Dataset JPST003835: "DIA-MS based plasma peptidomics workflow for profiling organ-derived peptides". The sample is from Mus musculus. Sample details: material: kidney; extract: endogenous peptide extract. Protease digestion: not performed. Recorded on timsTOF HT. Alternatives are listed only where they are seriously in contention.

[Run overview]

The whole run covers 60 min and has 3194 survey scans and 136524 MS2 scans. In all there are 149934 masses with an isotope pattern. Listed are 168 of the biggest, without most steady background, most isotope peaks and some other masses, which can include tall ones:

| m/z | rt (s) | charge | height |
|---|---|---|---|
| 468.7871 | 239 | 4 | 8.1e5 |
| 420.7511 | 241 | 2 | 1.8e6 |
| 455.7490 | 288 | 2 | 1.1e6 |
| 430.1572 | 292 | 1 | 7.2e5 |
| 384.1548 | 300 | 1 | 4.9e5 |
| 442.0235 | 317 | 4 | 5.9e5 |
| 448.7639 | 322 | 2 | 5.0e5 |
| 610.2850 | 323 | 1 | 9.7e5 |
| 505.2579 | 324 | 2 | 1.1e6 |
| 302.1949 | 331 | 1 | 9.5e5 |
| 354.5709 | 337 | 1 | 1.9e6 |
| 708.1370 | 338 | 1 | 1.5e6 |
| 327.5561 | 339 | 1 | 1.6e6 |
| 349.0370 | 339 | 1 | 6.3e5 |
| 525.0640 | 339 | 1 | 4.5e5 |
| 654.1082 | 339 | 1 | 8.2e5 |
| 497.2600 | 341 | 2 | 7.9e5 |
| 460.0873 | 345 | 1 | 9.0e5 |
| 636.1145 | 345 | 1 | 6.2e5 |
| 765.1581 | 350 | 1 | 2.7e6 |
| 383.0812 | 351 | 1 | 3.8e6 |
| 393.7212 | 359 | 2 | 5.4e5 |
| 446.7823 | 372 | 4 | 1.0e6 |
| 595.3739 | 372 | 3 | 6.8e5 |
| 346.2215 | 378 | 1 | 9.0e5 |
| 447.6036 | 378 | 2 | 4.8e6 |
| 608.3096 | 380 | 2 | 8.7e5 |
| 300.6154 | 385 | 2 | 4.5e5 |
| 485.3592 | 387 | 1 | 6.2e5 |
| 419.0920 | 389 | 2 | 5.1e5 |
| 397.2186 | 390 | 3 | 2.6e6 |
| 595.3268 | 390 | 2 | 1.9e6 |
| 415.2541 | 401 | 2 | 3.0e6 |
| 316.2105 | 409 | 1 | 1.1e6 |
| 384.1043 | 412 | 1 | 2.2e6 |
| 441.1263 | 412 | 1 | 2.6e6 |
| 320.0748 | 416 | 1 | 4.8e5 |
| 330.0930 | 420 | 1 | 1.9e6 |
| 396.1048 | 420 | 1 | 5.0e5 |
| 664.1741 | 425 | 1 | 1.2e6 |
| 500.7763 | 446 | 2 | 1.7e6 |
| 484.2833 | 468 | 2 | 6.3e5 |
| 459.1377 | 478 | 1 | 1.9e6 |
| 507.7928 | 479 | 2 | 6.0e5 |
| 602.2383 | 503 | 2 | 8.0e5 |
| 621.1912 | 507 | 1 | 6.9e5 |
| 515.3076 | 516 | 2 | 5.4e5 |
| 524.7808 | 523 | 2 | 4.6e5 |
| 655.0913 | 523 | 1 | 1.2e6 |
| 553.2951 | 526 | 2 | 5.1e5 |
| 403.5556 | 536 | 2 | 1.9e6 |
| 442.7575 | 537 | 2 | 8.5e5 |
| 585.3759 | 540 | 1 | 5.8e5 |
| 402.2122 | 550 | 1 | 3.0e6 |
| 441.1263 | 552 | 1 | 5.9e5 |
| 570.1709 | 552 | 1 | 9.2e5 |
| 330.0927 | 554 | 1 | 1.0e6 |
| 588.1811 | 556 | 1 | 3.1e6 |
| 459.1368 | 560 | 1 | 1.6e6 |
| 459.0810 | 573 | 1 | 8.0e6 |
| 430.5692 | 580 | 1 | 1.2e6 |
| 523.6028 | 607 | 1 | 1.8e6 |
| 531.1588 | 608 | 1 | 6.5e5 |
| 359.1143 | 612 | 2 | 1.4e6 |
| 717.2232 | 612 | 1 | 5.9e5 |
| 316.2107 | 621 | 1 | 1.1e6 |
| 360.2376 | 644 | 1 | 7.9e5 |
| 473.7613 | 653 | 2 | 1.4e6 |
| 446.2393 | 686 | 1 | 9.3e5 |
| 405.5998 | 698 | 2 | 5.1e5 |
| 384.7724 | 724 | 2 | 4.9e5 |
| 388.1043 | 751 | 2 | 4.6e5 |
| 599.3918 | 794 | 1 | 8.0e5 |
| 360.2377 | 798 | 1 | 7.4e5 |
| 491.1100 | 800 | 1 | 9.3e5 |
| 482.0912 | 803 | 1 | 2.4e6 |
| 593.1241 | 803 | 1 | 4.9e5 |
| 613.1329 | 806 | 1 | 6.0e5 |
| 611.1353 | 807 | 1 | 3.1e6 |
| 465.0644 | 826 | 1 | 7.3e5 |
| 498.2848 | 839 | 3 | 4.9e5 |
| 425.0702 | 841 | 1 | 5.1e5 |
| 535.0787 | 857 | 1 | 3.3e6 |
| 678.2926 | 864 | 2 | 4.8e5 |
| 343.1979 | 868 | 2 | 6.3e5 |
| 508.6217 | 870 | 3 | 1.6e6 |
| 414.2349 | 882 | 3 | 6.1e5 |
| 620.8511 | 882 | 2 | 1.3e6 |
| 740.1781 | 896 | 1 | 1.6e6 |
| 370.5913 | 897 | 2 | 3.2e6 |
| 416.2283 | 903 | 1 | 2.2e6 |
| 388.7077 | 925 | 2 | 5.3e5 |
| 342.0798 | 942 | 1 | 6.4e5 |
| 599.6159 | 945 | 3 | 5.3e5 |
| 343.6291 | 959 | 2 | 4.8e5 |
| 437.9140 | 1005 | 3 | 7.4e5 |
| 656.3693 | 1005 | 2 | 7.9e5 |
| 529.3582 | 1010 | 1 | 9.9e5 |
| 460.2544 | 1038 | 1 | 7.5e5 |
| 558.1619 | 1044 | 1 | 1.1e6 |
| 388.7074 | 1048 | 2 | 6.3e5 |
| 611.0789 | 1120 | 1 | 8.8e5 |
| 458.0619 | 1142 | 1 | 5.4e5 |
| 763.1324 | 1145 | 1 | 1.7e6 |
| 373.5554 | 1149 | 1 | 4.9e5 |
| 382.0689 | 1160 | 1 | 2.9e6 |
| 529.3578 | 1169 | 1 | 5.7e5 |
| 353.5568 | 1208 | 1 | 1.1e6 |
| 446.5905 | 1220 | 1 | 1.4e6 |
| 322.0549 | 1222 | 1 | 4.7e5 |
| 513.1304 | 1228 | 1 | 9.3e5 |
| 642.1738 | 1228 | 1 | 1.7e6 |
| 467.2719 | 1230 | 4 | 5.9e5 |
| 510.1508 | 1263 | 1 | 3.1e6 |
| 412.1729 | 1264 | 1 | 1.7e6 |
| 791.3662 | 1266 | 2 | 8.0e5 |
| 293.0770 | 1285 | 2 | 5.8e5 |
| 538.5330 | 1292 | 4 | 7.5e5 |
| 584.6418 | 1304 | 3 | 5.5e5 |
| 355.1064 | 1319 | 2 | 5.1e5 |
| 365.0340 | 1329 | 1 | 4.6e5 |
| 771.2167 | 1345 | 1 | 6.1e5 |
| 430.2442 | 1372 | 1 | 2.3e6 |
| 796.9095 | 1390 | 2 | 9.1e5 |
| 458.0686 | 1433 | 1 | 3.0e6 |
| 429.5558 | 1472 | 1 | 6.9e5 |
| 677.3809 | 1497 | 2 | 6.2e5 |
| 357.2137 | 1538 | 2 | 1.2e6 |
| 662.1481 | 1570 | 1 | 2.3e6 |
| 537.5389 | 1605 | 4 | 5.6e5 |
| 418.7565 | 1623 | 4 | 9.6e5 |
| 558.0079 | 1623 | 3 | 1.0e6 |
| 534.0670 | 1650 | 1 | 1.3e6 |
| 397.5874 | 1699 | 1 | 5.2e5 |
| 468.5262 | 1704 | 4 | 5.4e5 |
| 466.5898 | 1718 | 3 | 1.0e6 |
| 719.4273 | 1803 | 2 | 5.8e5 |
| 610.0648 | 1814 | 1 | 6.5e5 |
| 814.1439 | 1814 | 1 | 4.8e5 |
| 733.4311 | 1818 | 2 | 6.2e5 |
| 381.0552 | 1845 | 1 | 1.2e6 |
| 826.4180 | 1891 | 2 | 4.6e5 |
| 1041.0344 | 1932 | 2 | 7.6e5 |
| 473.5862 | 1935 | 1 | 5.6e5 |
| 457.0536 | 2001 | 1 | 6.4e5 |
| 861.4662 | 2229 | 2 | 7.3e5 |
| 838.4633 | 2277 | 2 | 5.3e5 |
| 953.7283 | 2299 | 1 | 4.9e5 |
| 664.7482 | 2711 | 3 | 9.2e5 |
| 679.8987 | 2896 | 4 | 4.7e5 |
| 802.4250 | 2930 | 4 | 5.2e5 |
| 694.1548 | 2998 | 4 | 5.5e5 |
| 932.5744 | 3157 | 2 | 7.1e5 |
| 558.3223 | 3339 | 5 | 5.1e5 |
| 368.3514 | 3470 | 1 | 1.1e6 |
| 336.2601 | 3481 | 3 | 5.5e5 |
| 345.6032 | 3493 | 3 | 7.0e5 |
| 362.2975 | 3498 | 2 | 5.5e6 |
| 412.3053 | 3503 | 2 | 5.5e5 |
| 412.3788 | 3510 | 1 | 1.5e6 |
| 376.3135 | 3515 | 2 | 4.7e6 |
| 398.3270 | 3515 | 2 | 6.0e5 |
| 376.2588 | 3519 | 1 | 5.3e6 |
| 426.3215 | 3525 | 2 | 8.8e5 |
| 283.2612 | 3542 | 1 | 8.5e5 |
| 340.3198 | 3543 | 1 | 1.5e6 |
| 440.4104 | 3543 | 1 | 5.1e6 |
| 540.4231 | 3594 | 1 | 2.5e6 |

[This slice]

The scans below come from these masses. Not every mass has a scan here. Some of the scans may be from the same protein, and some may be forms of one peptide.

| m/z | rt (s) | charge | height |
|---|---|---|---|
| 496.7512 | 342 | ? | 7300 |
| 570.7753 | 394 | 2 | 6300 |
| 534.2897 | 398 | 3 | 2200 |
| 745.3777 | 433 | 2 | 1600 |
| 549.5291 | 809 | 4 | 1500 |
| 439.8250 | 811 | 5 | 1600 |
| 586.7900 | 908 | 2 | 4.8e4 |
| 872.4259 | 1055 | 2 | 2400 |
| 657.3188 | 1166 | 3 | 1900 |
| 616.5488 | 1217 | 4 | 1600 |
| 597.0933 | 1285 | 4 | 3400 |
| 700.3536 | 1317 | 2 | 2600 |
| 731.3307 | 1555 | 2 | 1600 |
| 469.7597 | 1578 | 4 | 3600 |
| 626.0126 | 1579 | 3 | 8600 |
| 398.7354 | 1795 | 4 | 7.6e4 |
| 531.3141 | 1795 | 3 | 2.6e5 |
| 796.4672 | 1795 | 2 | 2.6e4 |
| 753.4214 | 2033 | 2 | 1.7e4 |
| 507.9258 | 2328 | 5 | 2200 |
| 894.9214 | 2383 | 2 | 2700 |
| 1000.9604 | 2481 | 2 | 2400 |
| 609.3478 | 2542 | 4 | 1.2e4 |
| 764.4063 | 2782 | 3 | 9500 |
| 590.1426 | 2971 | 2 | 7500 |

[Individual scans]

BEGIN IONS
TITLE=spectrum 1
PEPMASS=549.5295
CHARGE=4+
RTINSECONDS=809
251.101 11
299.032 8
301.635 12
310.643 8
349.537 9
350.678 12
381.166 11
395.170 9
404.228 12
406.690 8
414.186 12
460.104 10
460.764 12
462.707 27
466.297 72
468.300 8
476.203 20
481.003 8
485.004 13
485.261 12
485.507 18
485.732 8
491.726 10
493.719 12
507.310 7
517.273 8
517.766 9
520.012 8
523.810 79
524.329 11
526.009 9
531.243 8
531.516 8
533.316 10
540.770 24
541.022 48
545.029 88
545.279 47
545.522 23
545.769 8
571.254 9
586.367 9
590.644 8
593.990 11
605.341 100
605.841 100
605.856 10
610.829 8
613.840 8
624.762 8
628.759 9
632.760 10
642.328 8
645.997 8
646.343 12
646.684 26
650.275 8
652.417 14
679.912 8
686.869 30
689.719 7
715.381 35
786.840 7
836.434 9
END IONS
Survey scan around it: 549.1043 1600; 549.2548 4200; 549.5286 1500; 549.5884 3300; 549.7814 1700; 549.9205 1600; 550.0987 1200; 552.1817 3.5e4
Peptide call: EEHKNQGYYDYVKPRLR [highly likely, 90%]
From: 2-oxoglutarate dehydrogenase complex component E1 (Ogdh, Q60597)
Identified fragments:
ion	m/z
y9^2+ isotope	605.841
y9^2+	605.341
p-18^4+	545.029
y8^2+	523.810
y7^2+	466.297
p-17^4+	545.279
y11^2+	715.381
y10^2+	686.869
y5-17	652.417
y15^3+	646.343
b8^2+	493.719
y4-17	524.329
b10^2+	632.760
y8^3+	349.537
y13^2+	836.434
b5-18^2+	310.643

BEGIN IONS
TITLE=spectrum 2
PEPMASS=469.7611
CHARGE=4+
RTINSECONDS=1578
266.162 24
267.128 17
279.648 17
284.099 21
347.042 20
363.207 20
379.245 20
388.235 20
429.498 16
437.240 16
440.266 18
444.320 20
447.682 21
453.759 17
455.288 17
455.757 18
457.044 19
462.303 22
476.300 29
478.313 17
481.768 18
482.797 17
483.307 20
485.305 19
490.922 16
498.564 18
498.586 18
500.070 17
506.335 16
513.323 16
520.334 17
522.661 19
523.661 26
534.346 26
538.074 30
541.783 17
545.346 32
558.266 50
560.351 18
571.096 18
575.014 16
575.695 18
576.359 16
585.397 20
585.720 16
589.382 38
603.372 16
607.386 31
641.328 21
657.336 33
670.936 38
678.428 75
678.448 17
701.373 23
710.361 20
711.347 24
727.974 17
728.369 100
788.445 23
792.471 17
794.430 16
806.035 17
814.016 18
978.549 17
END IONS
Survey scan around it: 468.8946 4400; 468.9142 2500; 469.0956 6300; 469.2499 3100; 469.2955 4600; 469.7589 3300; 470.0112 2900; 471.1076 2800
Peptide call: GIQRADSVAWNPHKLLA [highly likely, 90%]
From: Cysteine sulfinic acid decarboxylase (Csad, Q9DBE0)
Identified fragments:
ion	m/z
b7	728.369
y6	678.428
internal PHKLL	589.382
internal PHKL	476.300
b7-17	711.347
b6	641.328
y4	444.320
internal HKL	379.245
b7-18	710.361
y8	978.549
y7	792.471

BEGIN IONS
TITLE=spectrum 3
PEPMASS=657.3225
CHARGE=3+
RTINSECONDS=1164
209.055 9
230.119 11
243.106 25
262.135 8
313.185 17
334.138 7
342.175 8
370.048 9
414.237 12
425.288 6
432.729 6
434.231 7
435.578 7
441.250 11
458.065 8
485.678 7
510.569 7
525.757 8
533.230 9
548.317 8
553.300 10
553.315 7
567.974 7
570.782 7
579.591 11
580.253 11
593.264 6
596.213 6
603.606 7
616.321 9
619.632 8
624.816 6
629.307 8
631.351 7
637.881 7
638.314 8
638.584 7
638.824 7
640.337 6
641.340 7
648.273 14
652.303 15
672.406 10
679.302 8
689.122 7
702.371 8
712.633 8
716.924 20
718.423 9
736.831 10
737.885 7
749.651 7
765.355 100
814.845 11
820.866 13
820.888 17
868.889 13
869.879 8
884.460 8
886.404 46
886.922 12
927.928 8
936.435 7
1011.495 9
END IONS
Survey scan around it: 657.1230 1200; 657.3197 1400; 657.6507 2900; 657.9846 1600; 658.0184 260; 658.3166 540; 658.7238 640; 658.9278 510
Peptide call: VVNQPEYEEEISKYDK [almost certain, 99%]
From: 2-oxoglutarate dehydrogenase complex component E1 (Ogdh, Q60597)
Identified fragments:
ion	m/z
y12^2+	765.355
y14^2+	886.404
b3	313.185
y10^2+	652.303
y13-17^2+	820.866
b4	441.250
y4	553.300
y8	1011.495
internal VNQ	342.175
y2	262.135
y9^2+	570.782
y7-18^2+	432.729
y5	640.337

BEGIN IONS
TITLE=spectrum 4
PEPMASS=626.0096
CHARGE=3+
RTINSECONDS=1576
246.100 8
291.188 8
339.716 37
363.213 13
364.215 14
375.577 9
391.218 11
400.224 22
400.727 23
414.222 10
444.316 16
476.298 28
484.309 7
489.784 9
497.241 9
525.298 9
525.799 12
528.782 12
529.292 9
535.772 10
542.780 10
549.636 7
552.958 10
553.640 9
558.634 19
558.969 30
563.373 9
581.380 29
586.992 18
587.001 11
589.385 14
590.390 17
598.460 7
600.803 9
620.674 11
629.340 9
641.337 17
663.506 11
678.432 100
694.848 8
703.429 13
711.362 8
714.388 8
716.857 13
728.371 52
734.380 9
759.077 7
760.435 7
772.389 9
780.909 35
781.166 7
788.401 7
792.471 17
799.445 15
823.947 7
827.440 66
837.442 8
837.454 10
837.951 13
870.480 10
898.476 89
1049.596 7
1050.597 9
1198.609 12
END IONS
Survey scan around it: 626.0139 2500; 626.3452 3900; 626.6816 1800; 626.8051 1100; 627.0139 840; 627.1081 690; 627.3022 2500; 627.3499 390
The same neutral mass as scan 2, at another charge and at about the same time. Recurring here: that scan's b6, b7, y4, y6 and y7.
Peptide call: GIQRADSVAWNPHKLLA [almost certain, 99%]
From: Cysteine sulfinic acid decarboxylase (Csad, Q9DBE0)
Identified fragments:
ion	m/z
y6	678.432
b9	898.476
b8	827.440
b7	728.371
y6^2+	339.716
b14^2+	780.909
y5	581.380
internal PHKL	476.298
b6	641.337
y7	792.471
y4	444.316
a8	799.445
internal PHKLL	589.385
b13^2+	716.857
internal PHK	363.213
b11	1198.609
a9	870.480
b8^2+	414.222
b10^2+	542.780
y9 isotope	1050.597
b14-17^2+	772.389
y9^2+	525.298
y8^2+	489.784
y5^2+	291.188
b15^2+	837.442
y9	1049.596

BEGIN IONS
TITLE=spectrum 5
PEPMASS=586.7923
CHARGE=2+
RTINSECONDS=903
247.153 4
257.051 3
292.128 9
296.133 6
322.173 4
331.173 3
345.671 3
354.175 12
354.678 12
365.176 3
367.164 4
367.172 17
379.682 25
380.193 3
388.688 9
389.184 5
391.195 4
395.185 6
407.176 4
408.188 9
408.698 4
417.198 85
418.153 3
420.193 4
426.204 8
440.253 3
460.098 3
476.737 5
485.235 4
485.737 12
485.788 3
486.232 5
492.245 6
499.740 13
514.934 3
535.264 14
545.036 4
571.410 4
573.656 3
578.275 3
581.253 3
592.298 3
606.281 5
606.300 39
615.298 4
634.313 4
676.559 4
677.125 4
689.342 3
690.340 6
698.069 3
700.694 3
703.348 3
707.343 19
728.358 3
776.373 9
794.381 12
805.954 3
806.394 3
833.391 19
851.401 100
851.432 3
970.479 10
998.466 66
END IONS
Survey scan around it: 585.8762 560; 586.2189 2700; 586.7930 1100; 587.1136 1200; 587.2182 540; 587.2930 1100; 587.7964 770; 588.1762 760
Peptide call: SHAAPAATSGFVG [almost certain, 99%]
From: Peroxisomal multifunctional enzyme type 2 (Hsd17b4, P51660)
Identified fragments:
ion	m/z
b10	851.401
b10-18^2+	417.198
b11	998.466
b7	606.300
b8	707.343
b10-18	833.391
b4	367.172
b6	535.264
b11^2+	499.740
b8^2+	354.175
b9	794.381
a11	970.479
internal SGF	292.128
b9-18^2+	388.688
b9-18	776.373
b10^2+	426.204
b3	296.133
y3	322.173
internal SGFV	391.195
internal PAATSG	485.235
b8-18	689.342
y9	806.394
p-17^2+	578.275

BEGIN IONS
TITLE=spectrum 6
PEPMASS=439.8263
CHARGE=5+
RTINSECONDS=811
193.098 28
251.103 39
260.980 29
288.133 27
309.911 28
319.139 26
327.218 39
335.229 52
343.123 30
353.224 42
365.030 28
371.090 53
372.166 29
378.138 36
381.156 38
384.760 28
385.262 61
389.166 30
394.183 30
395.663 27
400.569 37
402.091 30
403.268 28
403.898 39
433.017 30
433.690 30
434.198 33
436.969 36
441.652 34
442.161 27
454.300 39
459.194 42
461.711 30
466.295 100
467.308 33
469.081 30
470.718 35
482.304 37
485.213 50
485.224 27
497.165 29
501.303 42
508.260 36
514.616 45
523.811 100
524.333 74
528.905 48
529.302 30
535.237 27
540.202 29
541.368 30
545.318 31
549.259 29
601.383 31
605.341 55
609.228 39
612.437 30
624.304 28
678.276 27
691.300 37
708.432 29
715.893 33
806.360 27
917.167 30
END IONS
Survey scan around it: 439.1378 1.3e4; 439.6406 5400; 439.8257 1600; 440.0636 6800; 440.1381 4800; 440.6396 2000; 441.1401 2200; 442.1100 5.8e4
Same neutral mass as scan 1, in a different charge state and at about the same time. Shared peaks include that scan's y7^2+, y8^2+ and y9^2+.
Peptide call: EEHKNQGYYDYVKPRLR [highly likely, 90%]
From: 2-oxoglutarate dehydrogenase complex component E1 (Ogdh, Q60597)
Identified fragments:
ion	m/z
y8^2+	523.811
y7^2+	466.295
y4-17	524.333
y9^2+	605.341
y5^2+	335.229
b8-17^2+	485.213
y9^3+	403.898
b3-18	378.138
internal HKNQ	508.260
y6^2+	384.760
internal YYD	442.161

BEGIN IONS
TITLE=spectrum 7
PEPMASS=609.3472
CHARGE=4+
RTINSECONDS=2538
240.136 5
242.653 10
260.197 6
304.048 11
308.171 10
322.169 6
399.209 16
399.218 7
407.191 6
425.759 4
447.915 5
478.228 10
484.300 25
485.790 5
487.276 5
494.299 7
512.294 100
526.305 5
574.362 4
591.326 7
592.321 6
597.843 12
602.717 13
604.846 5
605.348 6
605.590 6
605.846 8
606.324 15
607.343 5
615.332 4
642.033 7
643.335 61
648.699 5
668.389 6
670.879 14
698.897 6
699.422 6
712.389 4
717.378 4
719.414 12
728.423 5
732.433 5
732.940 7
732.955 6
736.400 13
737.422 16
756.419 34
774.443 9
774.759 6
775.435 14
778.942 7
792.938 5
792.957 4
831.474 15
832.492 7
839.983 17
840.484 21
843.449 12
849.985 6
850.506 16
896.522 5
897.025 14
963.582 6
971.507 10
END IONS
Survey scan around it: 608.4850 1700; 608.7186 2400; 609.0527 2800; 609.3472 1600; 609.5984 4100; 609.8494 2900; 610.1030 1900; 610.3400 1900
Peptide call: ARGNIMLSQKLQMILKDYAKL [almost certain, 99%]
From: Peroxisomal multifunctional enzyme type 2 (Hsd17b4, P51660)
Identified fragments:
ion	m/z
b5	512.294
b6	643.335
b7	756.419
a5	484.300
b15-18^2+	840.484
y14^2+	839.983
y6	737.422
b4	399.209
y7	850.506
y14-17^2+	831.474
b12^2+	670.879
b13^2+	736.400
y6-18	719.414
b11-18^2+	597.843
b8	843.449
internal KDYA	478.228
b9	971.507
y12^2+ isotope	732.940
y4	494.299
y7-18	832.492
y2	260.197
y11^2+	668.389
b6^2+	322.169
internal KDY	407.191
y8	963.582
b14^2+	792.938
y15^2+	896.522
y12^2+	732.433
p-18^4+	604.846
a7	728.423
y7^2+	425.759

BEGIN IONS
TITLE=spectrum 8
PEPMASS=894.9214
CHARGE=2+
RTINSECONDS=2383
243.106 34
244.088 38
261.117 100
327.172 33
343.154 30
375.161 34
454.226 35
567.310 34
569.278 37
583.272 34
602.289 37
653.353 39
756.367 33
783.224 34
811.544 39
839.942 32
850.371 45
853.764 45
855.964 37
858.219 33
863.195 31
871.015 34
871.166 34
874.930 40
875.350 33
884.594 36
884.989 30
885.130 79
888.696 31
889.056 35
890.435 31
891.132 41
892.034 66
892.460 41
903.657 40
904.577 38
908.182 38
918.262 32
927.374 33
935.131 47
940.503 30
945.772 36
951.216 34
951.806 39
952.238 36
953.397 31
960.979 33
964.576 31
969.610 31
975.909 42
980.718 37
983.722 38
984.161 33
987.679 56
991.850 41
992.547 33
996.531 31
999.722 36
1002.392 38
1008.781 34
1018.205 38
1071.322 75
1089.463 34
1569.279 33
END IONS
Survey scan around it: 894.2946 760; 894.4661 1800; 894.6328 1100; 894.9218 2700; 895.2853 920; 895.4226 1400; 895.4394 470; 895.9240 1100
Peptide call: DVLPDLQEENFDINQ [about even, 60%]
From: 2-oxoglutarate dehydrogenase complex component E1 (Ogdh, Q60597), if the peptide is right
Identified fragments:
ion	m/z
y2	261.117
b6	653.353

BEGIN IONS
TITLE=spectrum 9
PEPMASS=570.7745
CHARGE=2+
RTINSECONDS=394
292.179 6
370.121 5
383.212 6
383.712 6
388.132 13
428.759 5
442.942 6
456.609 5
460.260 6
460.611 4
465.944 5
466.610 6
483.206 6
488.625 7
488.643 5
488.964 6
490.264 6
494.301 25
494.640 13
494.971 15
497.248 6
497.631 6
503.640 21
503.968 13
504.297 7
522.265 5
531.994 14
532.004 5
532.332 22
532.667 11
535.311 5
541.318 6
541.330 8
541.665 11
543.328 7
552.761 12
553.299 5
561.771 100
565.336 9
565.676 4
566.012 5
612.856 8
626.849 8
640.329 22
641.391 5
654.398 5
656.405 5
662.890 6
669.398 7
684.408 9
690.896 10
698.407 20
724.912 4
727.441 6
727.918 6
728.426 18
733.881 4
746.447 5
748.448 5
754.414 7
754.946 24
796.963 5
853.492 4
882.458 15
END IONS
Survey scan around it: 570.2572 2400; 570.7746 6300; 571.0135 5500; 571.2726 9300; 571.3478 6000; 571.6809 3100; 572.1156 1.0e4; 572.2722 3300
Peptide call: EEEISKYDK [almost certain, 98%]
From: 2-oxoglutarate dehydrogenase complex component E1 (Ogdh, Q60597)
Identified fragments:
ion	m/z
p-18^2+	561.771
y5	640.329
y7	882.458
b3	388.132
y8-18^2+	497.248
b4-18	483.206
y4	553.299
b3-18	370.121

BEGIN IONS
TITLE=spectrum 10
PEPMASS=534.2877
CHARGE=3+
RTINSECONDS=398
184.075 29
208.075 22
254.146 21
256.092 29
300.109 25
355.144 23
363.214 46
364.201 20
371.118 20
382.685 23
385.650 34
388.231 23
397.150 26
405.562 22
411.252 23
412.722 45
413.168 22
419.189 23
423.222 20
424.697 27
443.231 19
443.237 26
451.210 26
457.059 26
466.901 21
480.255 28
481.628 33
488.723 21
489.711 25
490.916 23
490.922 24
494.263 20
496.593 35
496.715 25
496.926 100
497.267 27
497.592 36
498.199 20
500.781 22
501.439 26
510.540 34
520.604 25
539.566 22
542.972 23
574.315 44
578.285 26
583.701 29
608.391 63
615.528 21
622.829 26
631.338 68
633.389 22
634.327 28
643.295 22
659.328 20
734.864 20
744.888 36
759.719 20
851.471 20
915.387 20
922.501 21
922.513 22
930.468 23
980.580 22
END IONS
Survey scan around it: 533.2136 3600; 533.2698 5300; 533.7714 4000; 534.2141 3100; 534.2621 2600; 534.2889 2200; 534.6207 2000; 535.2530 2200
Peptide call: IPENGPAAQDPHKVK [highly likely, 85%]
From: 2-oxoglutarate dehydrogenase complex component E1 (Ogdh, Q60597)
Identified fragments:
ion	m/z
y12^2+	631.338
y5	608.391
y11^2+	574.315
y14^3+	496.593
y12-17^2+	622.829
y8	922.513
y7	851.471

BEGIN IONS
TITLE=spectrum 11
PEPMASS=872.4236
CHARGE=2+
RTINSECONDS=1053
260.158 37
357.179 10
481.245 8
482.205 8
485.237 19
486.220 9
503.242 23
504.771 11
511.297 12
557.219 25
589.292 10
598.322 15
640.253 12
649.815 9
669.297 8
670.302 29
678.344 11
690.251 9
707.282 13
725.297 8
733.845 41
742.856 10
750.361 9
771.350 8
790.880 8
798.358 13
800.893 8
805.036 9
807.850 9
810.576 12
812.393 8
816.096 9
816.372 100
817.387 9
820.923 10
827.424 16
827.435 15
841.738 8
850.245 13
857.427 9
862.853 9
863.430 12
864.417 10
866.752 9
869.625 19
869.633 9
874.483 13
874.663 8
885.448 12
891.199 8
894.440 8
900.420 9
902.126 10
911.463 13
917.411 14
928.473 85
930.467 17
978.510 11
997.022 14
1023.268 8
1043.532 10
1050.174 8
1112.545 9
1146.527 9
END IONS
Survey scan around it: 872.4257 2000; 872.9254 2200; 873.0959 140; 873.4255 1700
Peptide call: VPASGVSTQTPSEGGELQ [highly likely, 90%]
From: Peroxisomal multifunctional enzyme type 2 (Hsd17b4, P51660)
Identified fragments:
ion	m/z
y8	816.372
b10	928.473
y2	260.158
internal PSEGGE	557.219
y5	503.242
y5-18	485.237
b9	827.424
b7	598.322
y9	917.411
y8-18	798.358
b10-17	911.463
p-18^2+	863.430
b6	511.297
internal GGEL	357.179
y11	1146.527
y5-17	486.220
b12	1112.545

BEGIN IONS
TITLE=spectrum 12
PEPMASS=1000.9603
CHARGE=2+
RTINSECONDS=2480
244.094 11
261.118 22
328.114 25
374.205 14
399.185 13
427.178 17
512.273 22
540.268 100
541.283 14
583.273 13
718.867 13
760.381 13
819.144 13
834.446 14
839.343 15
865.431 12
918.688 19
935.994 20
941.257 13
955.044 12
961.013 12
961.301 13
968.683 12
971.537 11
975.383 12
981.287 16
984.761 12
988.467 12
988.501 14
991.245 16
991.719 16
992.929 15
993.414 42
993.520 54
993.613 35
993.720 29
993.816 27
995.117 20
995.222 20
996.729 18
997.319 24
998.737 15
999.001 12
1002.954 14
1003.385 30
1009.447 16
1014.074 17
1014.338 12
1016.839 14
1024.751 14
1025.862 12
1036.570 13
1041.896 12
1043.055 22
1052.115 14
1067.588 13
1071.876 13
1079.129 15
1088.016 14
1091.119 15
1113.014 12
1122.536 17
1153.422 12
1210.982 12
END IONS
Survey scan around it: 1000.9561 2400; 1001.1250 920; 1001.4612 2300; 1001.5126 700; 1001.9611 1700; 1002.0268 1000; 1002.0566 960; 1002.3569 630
Peptide call: DPDVLPDLQEENFDINQ [highly likely, 90%]
From: 2-oxoglutarate dehydrogenase complex component E1 (Ogdh, Q60597)
Identified fragments:
ion	m/z
b5	540.268
b3	328.114
y2	261.118
a5	512.273
b10	1122.536
b4	427.178
y3	374.205
a4	399.185
b8	865.431
y2-17	244.094

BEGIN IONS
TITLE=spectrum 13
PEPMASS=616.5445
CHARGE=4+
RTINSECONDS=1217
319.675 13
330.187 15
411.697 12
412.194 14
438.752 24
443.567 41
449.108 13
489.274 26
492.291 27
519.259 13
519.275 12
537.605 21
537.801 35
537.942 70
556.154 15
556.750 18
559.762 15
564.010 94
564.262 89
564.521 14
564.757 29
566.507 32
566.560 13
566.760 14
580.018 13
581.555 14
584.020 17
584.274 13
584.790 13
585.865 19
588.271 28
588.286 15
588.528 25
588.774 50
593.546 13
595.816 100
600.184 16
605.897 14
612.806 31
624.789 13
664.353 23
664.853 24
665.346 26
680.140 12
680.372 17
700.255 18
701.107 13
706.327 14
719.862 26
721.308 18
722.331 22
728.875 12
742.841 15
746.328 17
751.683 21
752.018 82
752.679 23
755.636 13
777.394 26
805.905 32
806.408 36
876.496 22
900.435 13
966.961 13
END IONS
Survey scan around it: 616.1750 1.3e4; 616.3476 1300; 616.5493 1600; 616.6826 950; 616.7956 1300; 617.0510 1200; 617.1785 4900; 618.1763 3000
Peptide call: LPHGMEGMGPEHSSARPERFLQ [highly likely, 90%]
From: 2-oxoglutarate dehydrogenase complex component E1 (Ogdh, Q60597)
Identified fragments:
ion	m/z
y10^2+	595.816
y20^4+	564.010
y20^4+ isotope	564.262
y14^2+ isotope	806.408
y14^2+	805.905
y12-18^2+	719.862
y13^2+	777.394
y11^2+ isotope	664.853
y11^2+	664.353
b7	722.331
y14^3+	537.605
y20^3+	751.683
b3-18	330.187
y12^2+	728.875

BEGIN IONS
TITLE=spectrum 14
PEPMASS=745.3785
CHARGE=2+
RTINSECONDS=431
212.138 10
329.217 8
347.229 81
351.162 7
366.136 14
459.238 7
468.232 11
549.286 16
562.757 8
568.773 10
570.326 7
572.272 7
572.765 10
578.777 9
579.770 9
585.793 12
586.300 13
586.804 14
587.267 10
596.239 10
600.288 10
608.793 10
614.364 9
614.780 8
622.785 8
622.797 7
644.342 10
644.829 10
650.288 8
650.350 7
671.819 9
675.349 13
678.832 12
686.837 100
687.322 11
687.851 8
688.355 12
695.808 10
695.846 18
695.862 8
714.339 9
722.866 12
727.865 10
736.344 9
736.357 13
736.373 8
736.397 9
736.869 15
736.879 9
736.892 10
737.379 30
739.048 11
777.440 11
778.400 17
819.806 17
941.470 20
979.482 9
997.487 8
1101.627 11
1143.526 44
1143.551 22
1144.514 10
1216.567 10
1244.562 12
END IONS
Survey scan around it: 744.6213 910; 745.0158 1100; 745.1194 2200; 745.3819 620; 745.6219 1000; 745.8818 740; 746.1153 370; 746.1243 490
Peptide call: AMKQRYYSDTKV [almost certain, 99%]
From: Electron transfer flavoprotein regulatory factor 1 (Etfrf1, Q91V16)
Identified fragments:
ion	m/z
b11^2+	686.837
y3	347.229
b9	1143.526
b7	941.470
b6	778.400
y5	549.286
p-17^2+	736.869
b10	1244.562
y10^2+	644.342
p-18^2+ isotope	736.879
y3-18	329.217
b10^2+	622.785
p-18^2+	736.373
b4	459.238
b9^2+	572.272

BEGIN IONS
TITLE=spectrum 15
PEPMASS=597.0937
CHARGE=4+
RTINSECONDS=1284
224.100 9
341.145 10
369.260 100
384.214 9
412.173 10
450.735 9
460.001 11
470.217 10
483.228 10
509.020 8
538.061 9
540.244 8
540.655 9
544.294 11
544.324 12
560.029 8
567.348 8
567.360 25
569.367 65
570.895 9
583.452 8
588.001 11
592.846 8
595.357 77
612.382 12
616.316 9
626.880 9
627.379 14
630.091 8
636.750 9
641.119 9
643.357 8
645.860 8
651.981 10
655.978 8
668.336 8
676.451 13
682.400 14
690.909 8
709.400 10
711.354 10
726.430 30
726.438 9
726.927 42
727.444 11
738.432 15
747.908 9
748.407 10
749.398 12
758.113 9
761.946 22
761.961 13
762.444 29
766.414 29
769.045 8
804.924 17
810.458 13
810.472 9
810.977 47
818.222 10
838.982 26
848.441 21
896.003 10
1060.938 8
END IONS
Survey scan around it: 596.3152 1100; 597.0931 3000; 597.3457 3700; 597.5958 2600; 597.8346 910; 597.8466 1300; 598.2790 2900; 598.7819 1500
Peptide call: RVIPENGPAAQDPHKVKRLLF [almost certain, 99%]
From: 2-oxoglutarate dehydrogenase complex component E1 (Ogdh, Q60597)
Identified fragments:
ion	m/z
b3	369.260
b5	595.357
y9^2+	569.367
y12^2+ isotope	726.927
y12^2+	726.430
y13^2+ isotope	762.444
b7	766.414
y15^2+	838.982
a5	567.360
y13^2+	761.946
y11-17^2+	682.400
y5	676.451
b7-17	749.398
y16^2+	896.003
internal PEN	341.145
b6	709.400
b7-18	748.407
y14^2+	810.472
y14^3+	540.655
y10^2+	626.880
y11^2+	690.909

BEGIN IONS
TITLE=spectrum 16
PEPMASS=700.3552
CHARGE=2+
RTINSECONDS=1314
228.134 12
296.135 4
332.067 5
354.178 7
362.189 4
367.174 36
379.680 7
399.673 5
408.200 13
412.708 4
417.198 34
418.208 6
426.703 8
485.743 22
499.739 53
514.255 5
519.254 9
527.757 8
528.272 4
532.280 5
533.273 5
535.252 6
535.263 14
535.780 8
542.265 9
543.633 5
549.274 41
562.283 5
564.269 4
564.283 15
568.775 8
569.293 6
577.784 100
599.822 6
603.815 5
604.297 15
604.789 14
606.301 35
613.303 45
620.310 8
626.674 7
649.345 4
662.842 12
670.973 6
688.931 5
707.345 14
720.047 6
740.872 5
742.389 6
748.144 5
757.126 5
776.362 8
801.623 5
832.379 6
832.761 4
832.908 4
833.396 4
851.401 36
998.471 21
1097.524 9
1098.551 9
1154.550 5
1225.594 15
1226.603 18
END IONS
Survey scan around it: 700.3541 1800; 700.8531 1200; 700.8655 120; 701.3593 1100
Compared with scan 5, the neutral mass is about 227.13 Da heavier. Recurring here: scan 5's b4, b6, b7, b8, b8^2+, b10, b11 and b11^2+.
Peptide call: SHAAPAATSGFVGAVG [almost certain, 99%]
From: Peroxisomal multifunctional enzyme type 2 (Hsd17b4, P51660)
Identified fragments:
ion	m/z
b13^2+	577.784
b11^2+	499.739
b14^2+	613.303
b12^2+	549.274
b4	367.174
b10	851.401
b7	606.301
b10-18^2+	417.198
b11	998.471
b14 isotope	1226.603
b14	1225.594
b14-18^2+	604.297
b8	707.345
b6	535.263
y3-18	228.134
b15^2+	662.842
b9-18	776.362
b13-18^2+	568.775
b8^2+	354.178
b13	1154.550
b10-18	833.396
b3	296.135

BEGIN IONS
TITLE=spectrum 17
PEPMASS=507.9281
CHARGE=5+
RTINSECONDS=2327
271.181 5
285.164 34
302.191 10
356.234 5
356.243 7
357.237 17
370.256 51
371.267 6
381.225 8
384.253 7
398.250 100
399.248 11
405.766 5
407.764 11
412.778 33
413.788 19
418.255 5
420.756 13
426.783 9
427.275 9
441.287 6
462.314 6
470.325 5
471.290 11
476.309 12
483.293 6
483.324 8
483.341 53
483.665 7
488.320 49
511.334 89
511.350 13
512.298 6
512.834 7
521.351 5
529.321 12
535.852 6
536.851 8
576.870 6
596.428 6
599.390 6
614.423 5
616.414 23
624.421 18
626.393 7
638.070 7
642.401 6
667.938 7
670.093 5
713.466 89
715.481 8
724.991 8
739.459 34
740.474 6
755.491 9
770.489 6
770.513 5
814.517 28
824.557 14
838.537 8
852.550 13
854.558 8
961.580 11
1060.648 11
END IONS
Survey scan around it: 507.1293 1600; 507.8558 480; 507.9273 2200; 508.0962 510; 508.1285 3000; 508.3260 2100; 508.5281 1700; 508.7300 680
Peptide call: RQILLPFRKPLIVFTPKSLLR [almost certain, 99%]
From: 2-oxoglutarate dehydrogenase complex component E1 (Ogdh, Q60597)
Identified fragments:
ion	m/z
b3	398.250
y6	713.466
b4	511.334
a4	483.341
a3	370.256
y4	488.320
b2	285.164
internal PFRKPL	739.459
y7	814.517
y5	616.414
b5	624.421
y6^2+	357.237
b14-18^2+	852.550
internal PFRK	529.321
y7-17^2+	399.248
y7^2+	407.764
y8	961.580
y9	1060.648
y4-17	471.290
b3-17	381.225
y16^3+	638.070
b9^2+	576.870
y5-17	599.390
y2-17	271.181

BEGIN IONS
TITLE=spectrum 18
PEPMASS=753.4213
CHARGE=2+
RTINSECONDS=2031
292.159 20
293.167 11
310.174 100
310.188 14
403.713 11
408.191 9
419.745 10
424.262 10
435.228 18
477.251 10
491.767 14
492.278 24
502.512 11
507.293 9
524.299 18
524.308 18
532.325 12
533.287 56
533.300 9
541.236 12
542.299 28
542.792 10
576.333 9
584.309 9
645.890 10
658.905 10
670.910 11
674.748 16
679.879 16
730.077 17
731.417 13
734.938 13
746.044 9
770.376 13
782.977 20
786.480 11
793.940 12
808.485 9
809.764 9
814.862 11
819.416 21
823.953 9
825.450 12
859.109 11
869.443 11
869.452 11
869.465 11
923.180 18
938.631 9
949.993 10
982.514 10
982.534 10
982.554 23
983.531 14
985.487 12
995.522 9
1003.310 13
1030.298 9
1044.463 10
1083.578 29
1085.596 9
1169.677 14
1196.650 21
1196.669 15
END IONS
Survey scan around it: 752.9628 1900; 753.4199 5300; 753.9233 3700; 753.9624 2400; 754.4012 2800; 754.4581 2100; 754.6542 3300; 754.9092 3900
Peptide call: (ac)-ANSLRGEVLTLYK [almost certain, 99%]
From: Electron transfer flavoprotein regulatory factor 1 (Etfrf1, Q91V16)
Identified fragments:
ion	m/z
y2	310.174
b10-18^2+	533.287
b10	1083.578
b10^2+	542.299
y4	524.308
b8^2+	435.228
b11	1196.669
b9^2+	491.767
b7	770.376
b8	869.443
b9	982.534
b5	584.309

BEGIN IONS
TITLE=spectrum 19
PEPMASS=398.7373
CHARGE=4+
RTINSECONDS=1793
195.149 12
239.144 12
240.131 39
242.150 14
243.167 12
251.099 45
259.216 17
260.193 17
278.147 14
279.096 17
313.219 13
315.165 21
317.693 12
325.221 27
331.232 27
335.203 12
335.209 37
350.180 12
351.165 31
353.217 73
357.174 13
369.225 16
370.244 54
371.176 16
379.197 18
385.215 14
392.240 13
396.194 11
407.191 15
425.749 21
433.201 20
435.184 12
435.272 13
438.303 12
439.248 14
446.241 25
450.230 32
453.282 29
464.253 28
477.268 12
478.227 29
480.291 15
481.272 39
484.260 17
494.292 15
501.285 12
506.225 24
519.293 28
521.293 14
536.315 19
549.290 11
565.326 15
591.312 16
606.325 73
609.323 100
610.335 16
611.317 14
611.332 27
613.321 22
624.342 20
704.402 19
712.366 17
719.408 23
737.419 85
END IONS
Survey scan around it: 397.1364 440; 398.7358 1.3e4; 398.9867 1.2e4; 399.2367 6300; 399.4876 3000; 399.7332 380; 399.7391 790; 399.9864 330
Compared with scan 7, this peptide measures about 842.44 Da lighter. Shared peaks include that scan's y2, y4, y6 and y7^2+.
Peptide call: QKLQMILKDYAKL [almost certain, 99%]
From: Peroxisomal multifunctional enzyme type 2 (Hsd17b4, P51660)
Identified fragments:
ion	m/z
y5	609.323
y6	737.419
b3-17	353.217
b3	370.244
b4-17	481.272
b2-17	240.131
internal KDYA	478.227
y3	331.232
b5-18	611.332
y6-18	719.408
y7^2+	425.749
y2	260.193
y5-18	591.312
b4-18	480.291
y4	494.292
internal KDY	407.191
y2-17	243.167
internal KLQM	501.285
y4-17	477.268
b2-18	239.144

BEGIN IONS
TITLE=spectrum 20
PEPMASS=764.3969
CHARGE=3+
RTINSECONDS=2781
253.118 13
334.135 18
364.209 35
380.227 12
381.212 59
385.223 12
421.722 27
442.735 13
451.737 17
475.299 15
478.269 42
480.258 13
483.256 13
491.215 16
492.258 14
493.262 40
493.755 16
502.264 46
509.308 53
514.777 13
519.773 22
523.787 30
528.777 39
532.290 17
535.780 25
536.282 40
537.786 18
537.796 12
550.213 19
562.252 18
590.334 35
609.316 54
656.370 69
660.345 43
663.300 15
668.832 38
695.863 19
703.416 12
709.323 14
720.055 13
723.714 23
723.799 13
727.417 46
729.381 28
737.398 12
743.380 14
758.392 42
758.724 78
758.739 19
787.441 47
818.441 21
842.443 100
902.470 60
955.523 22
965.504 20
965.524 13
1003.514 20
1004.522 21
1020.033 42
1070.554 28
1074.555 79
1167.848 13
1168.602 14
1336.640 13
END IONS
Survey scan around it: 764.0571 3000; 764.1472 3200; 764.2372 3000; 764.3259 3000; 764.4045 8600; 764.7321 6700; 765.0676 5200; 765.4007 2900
Peptide call: ELQRFLDTAFDLDAFKKFS [almost certain, 99%]
From: 2-oxoglutarate dehydrogenase complex component E1 (Ogdh, Q60597)
Identified fragments:
ion	m/z
y7	842.443
b9	1074.555
p-17^3+	758.724
y5	656.370
b7	902.470
y3	381.212
y10^2+	609.316
y4	509.308
b6	787.441
y6	727.417
b8^2+	502.264
y8^2+	478.269
p-18^3+	758.392
b17^2+	1020.033
b8-18^2+	493.262
b9-18^2+	528.777
b11^2+	668.832
y6^2+	364.209
y9	1070.554
y7^2+	421.722
y9^2+	535.780
y8	955.523
b8 isotope	1004.522
b8	1003.514
b9^2+	537.786
b7^2+	451.737
internal RFLD	532.290
internal FDLD	491.215
b8-17^2+	493.755
internal AFKK	475.299
b7-18^2+	442.735
b11	1336.640
y2	253.118
b6-18^2+	385.223

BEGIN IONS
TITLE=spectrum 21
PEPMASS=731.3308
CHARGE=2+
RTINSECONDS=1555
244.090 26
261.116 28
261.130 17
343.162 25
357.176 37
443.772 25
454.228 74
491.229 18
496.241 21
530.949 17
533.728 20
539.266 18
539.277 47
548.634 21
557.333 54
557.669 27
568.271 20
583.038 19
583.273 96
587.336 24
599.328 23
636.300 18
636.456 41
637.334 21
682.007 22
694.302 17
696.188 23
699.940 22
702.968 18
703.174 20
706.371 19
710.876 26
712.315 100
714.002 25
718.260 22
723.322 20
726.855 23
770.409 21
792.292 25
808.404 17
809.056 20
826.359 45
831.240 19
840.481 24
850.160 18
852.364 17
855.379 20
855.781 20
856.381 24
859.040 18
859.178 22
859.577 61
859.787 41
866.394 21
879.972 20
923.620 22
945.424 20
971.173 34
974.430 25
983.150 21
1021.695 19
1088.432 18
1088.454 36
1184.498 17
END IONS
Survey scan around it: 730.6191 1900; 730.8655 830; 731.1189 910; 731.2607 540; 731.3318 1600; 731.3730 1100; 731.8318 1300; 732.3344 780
Peptide call: PDLQEENFDINQ [almost certain, 99%]
From: 2-oxoglutarate dehydrogenase complex component E1 (Ogdh, Q60597)
Identified fragments:
ion	m/z
b6	712.315
b5	583.273
b4	454.228
b7	826.359
y3-17	357.176
b9	1088.454
y2-17	244.090
internal DIN	343.162
y5	636.300
b6-18	694.302

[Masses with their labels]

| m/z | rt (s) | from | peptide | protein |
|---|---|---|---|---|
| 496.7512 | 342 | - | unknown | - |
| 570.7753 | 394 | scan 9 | EEEISKYDK | Ogdh |
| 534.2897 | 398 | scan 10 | IPENGPAAQDPHKVK | Ogdh |
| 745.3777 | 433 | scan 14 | AMKQRYYSDTKV | Etfrf1 |
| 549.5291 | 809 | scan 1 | EEHKNQGYYDYVKPRLR | Ogdh |
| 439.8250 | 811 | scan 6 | EEHKNQGYYDYVKPRLR | Ogdh |
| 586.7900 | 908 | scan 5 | SHAAPAATSGFVG | Hsd17b4 |
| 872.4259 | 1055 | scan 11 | VPASGVSTQTPSEGGELQ | Hsd17b4 |
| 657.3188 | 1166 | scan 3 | VVNQPEYEEEISKYDK | Ogdh |
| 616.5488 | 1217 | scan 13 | LPHGMEGMGPEHSSARPERFLQ | Ogdh |
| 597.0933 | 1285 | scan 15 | RVIPENGPAAQDPHKVKRLLF | Ogdh |
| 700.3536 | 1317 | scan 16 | SHAAPAATSGFVGAVG | Hsd17b4 |
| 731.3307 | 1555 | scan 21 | PDLQEENFDINQ | Ogdh |
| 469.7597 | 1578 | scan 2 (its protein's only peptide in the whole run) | GIQRADSVAWNPHKLLA | Csad (rests on one peptide) |
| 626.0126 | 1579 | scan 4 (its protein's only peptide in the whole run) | GIQRADSVAWNPHKLLA | Csad (rests on one peptide) |
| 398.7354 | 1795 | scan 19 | QKLQMILKDYAKL | Hsd17b4 |
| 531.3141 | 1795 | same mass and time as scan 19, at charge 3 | QKLQMILKDYAKL | Hsd17b4 |
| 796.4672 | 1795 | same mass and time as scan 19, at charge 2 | QKLQMILKDYAKL | Hsd17b4 |
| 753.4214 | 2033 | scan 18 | (ac)-ANSLRGEVLTLYK | Etfrf1 |
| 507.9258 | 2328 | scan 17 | RQILLPFRKPLIVFTPKSLLR | Ogdh |
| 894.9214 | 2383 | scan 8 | DVLPDLQEENFDINQ (uncertain) | Ogdh, if the peptide is right |
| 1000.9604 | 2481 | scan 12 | DPDVLPDLQEENFDINQ | Ogdh |
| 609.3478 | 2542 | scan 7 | ARGNIMLSQKLQMILKDYAKL | Hsd17b4 |
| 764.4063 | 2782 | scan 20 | ELQRFLDTAFDLDAFKKFS | Ogdh |
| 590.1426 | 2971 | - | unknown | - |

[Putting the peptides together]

- Scans 1, 3, 6, 9, 10, 12, 13, 15, 17, 20 and 21: 10 peptides of 2-oxoglutarate dehydrogenase complex component E1 (Ogdh, Q60597). These scans cover residues 549-564, 779-800, 805-821, 844-864, 883-903, 958-974 and 1005-1023 of its 1023 residues. Scan 8 may belong here too.
- Scans 5, 7, 11, 16 and 19: 5 peptides of Peroxisomal multifunctional enzyme type 2 (Hsd17b4, P51660). These scans cover residues 313-328, 605-622 and 715-735 of its 735 residues.
- Scans 14 and 18: 2 peptides of Electron transfer flavoprotein regulatory factor 1 (Etfrf1, Q91V16). These scans cover residues 2-14 and 75-86 of its 86 residues.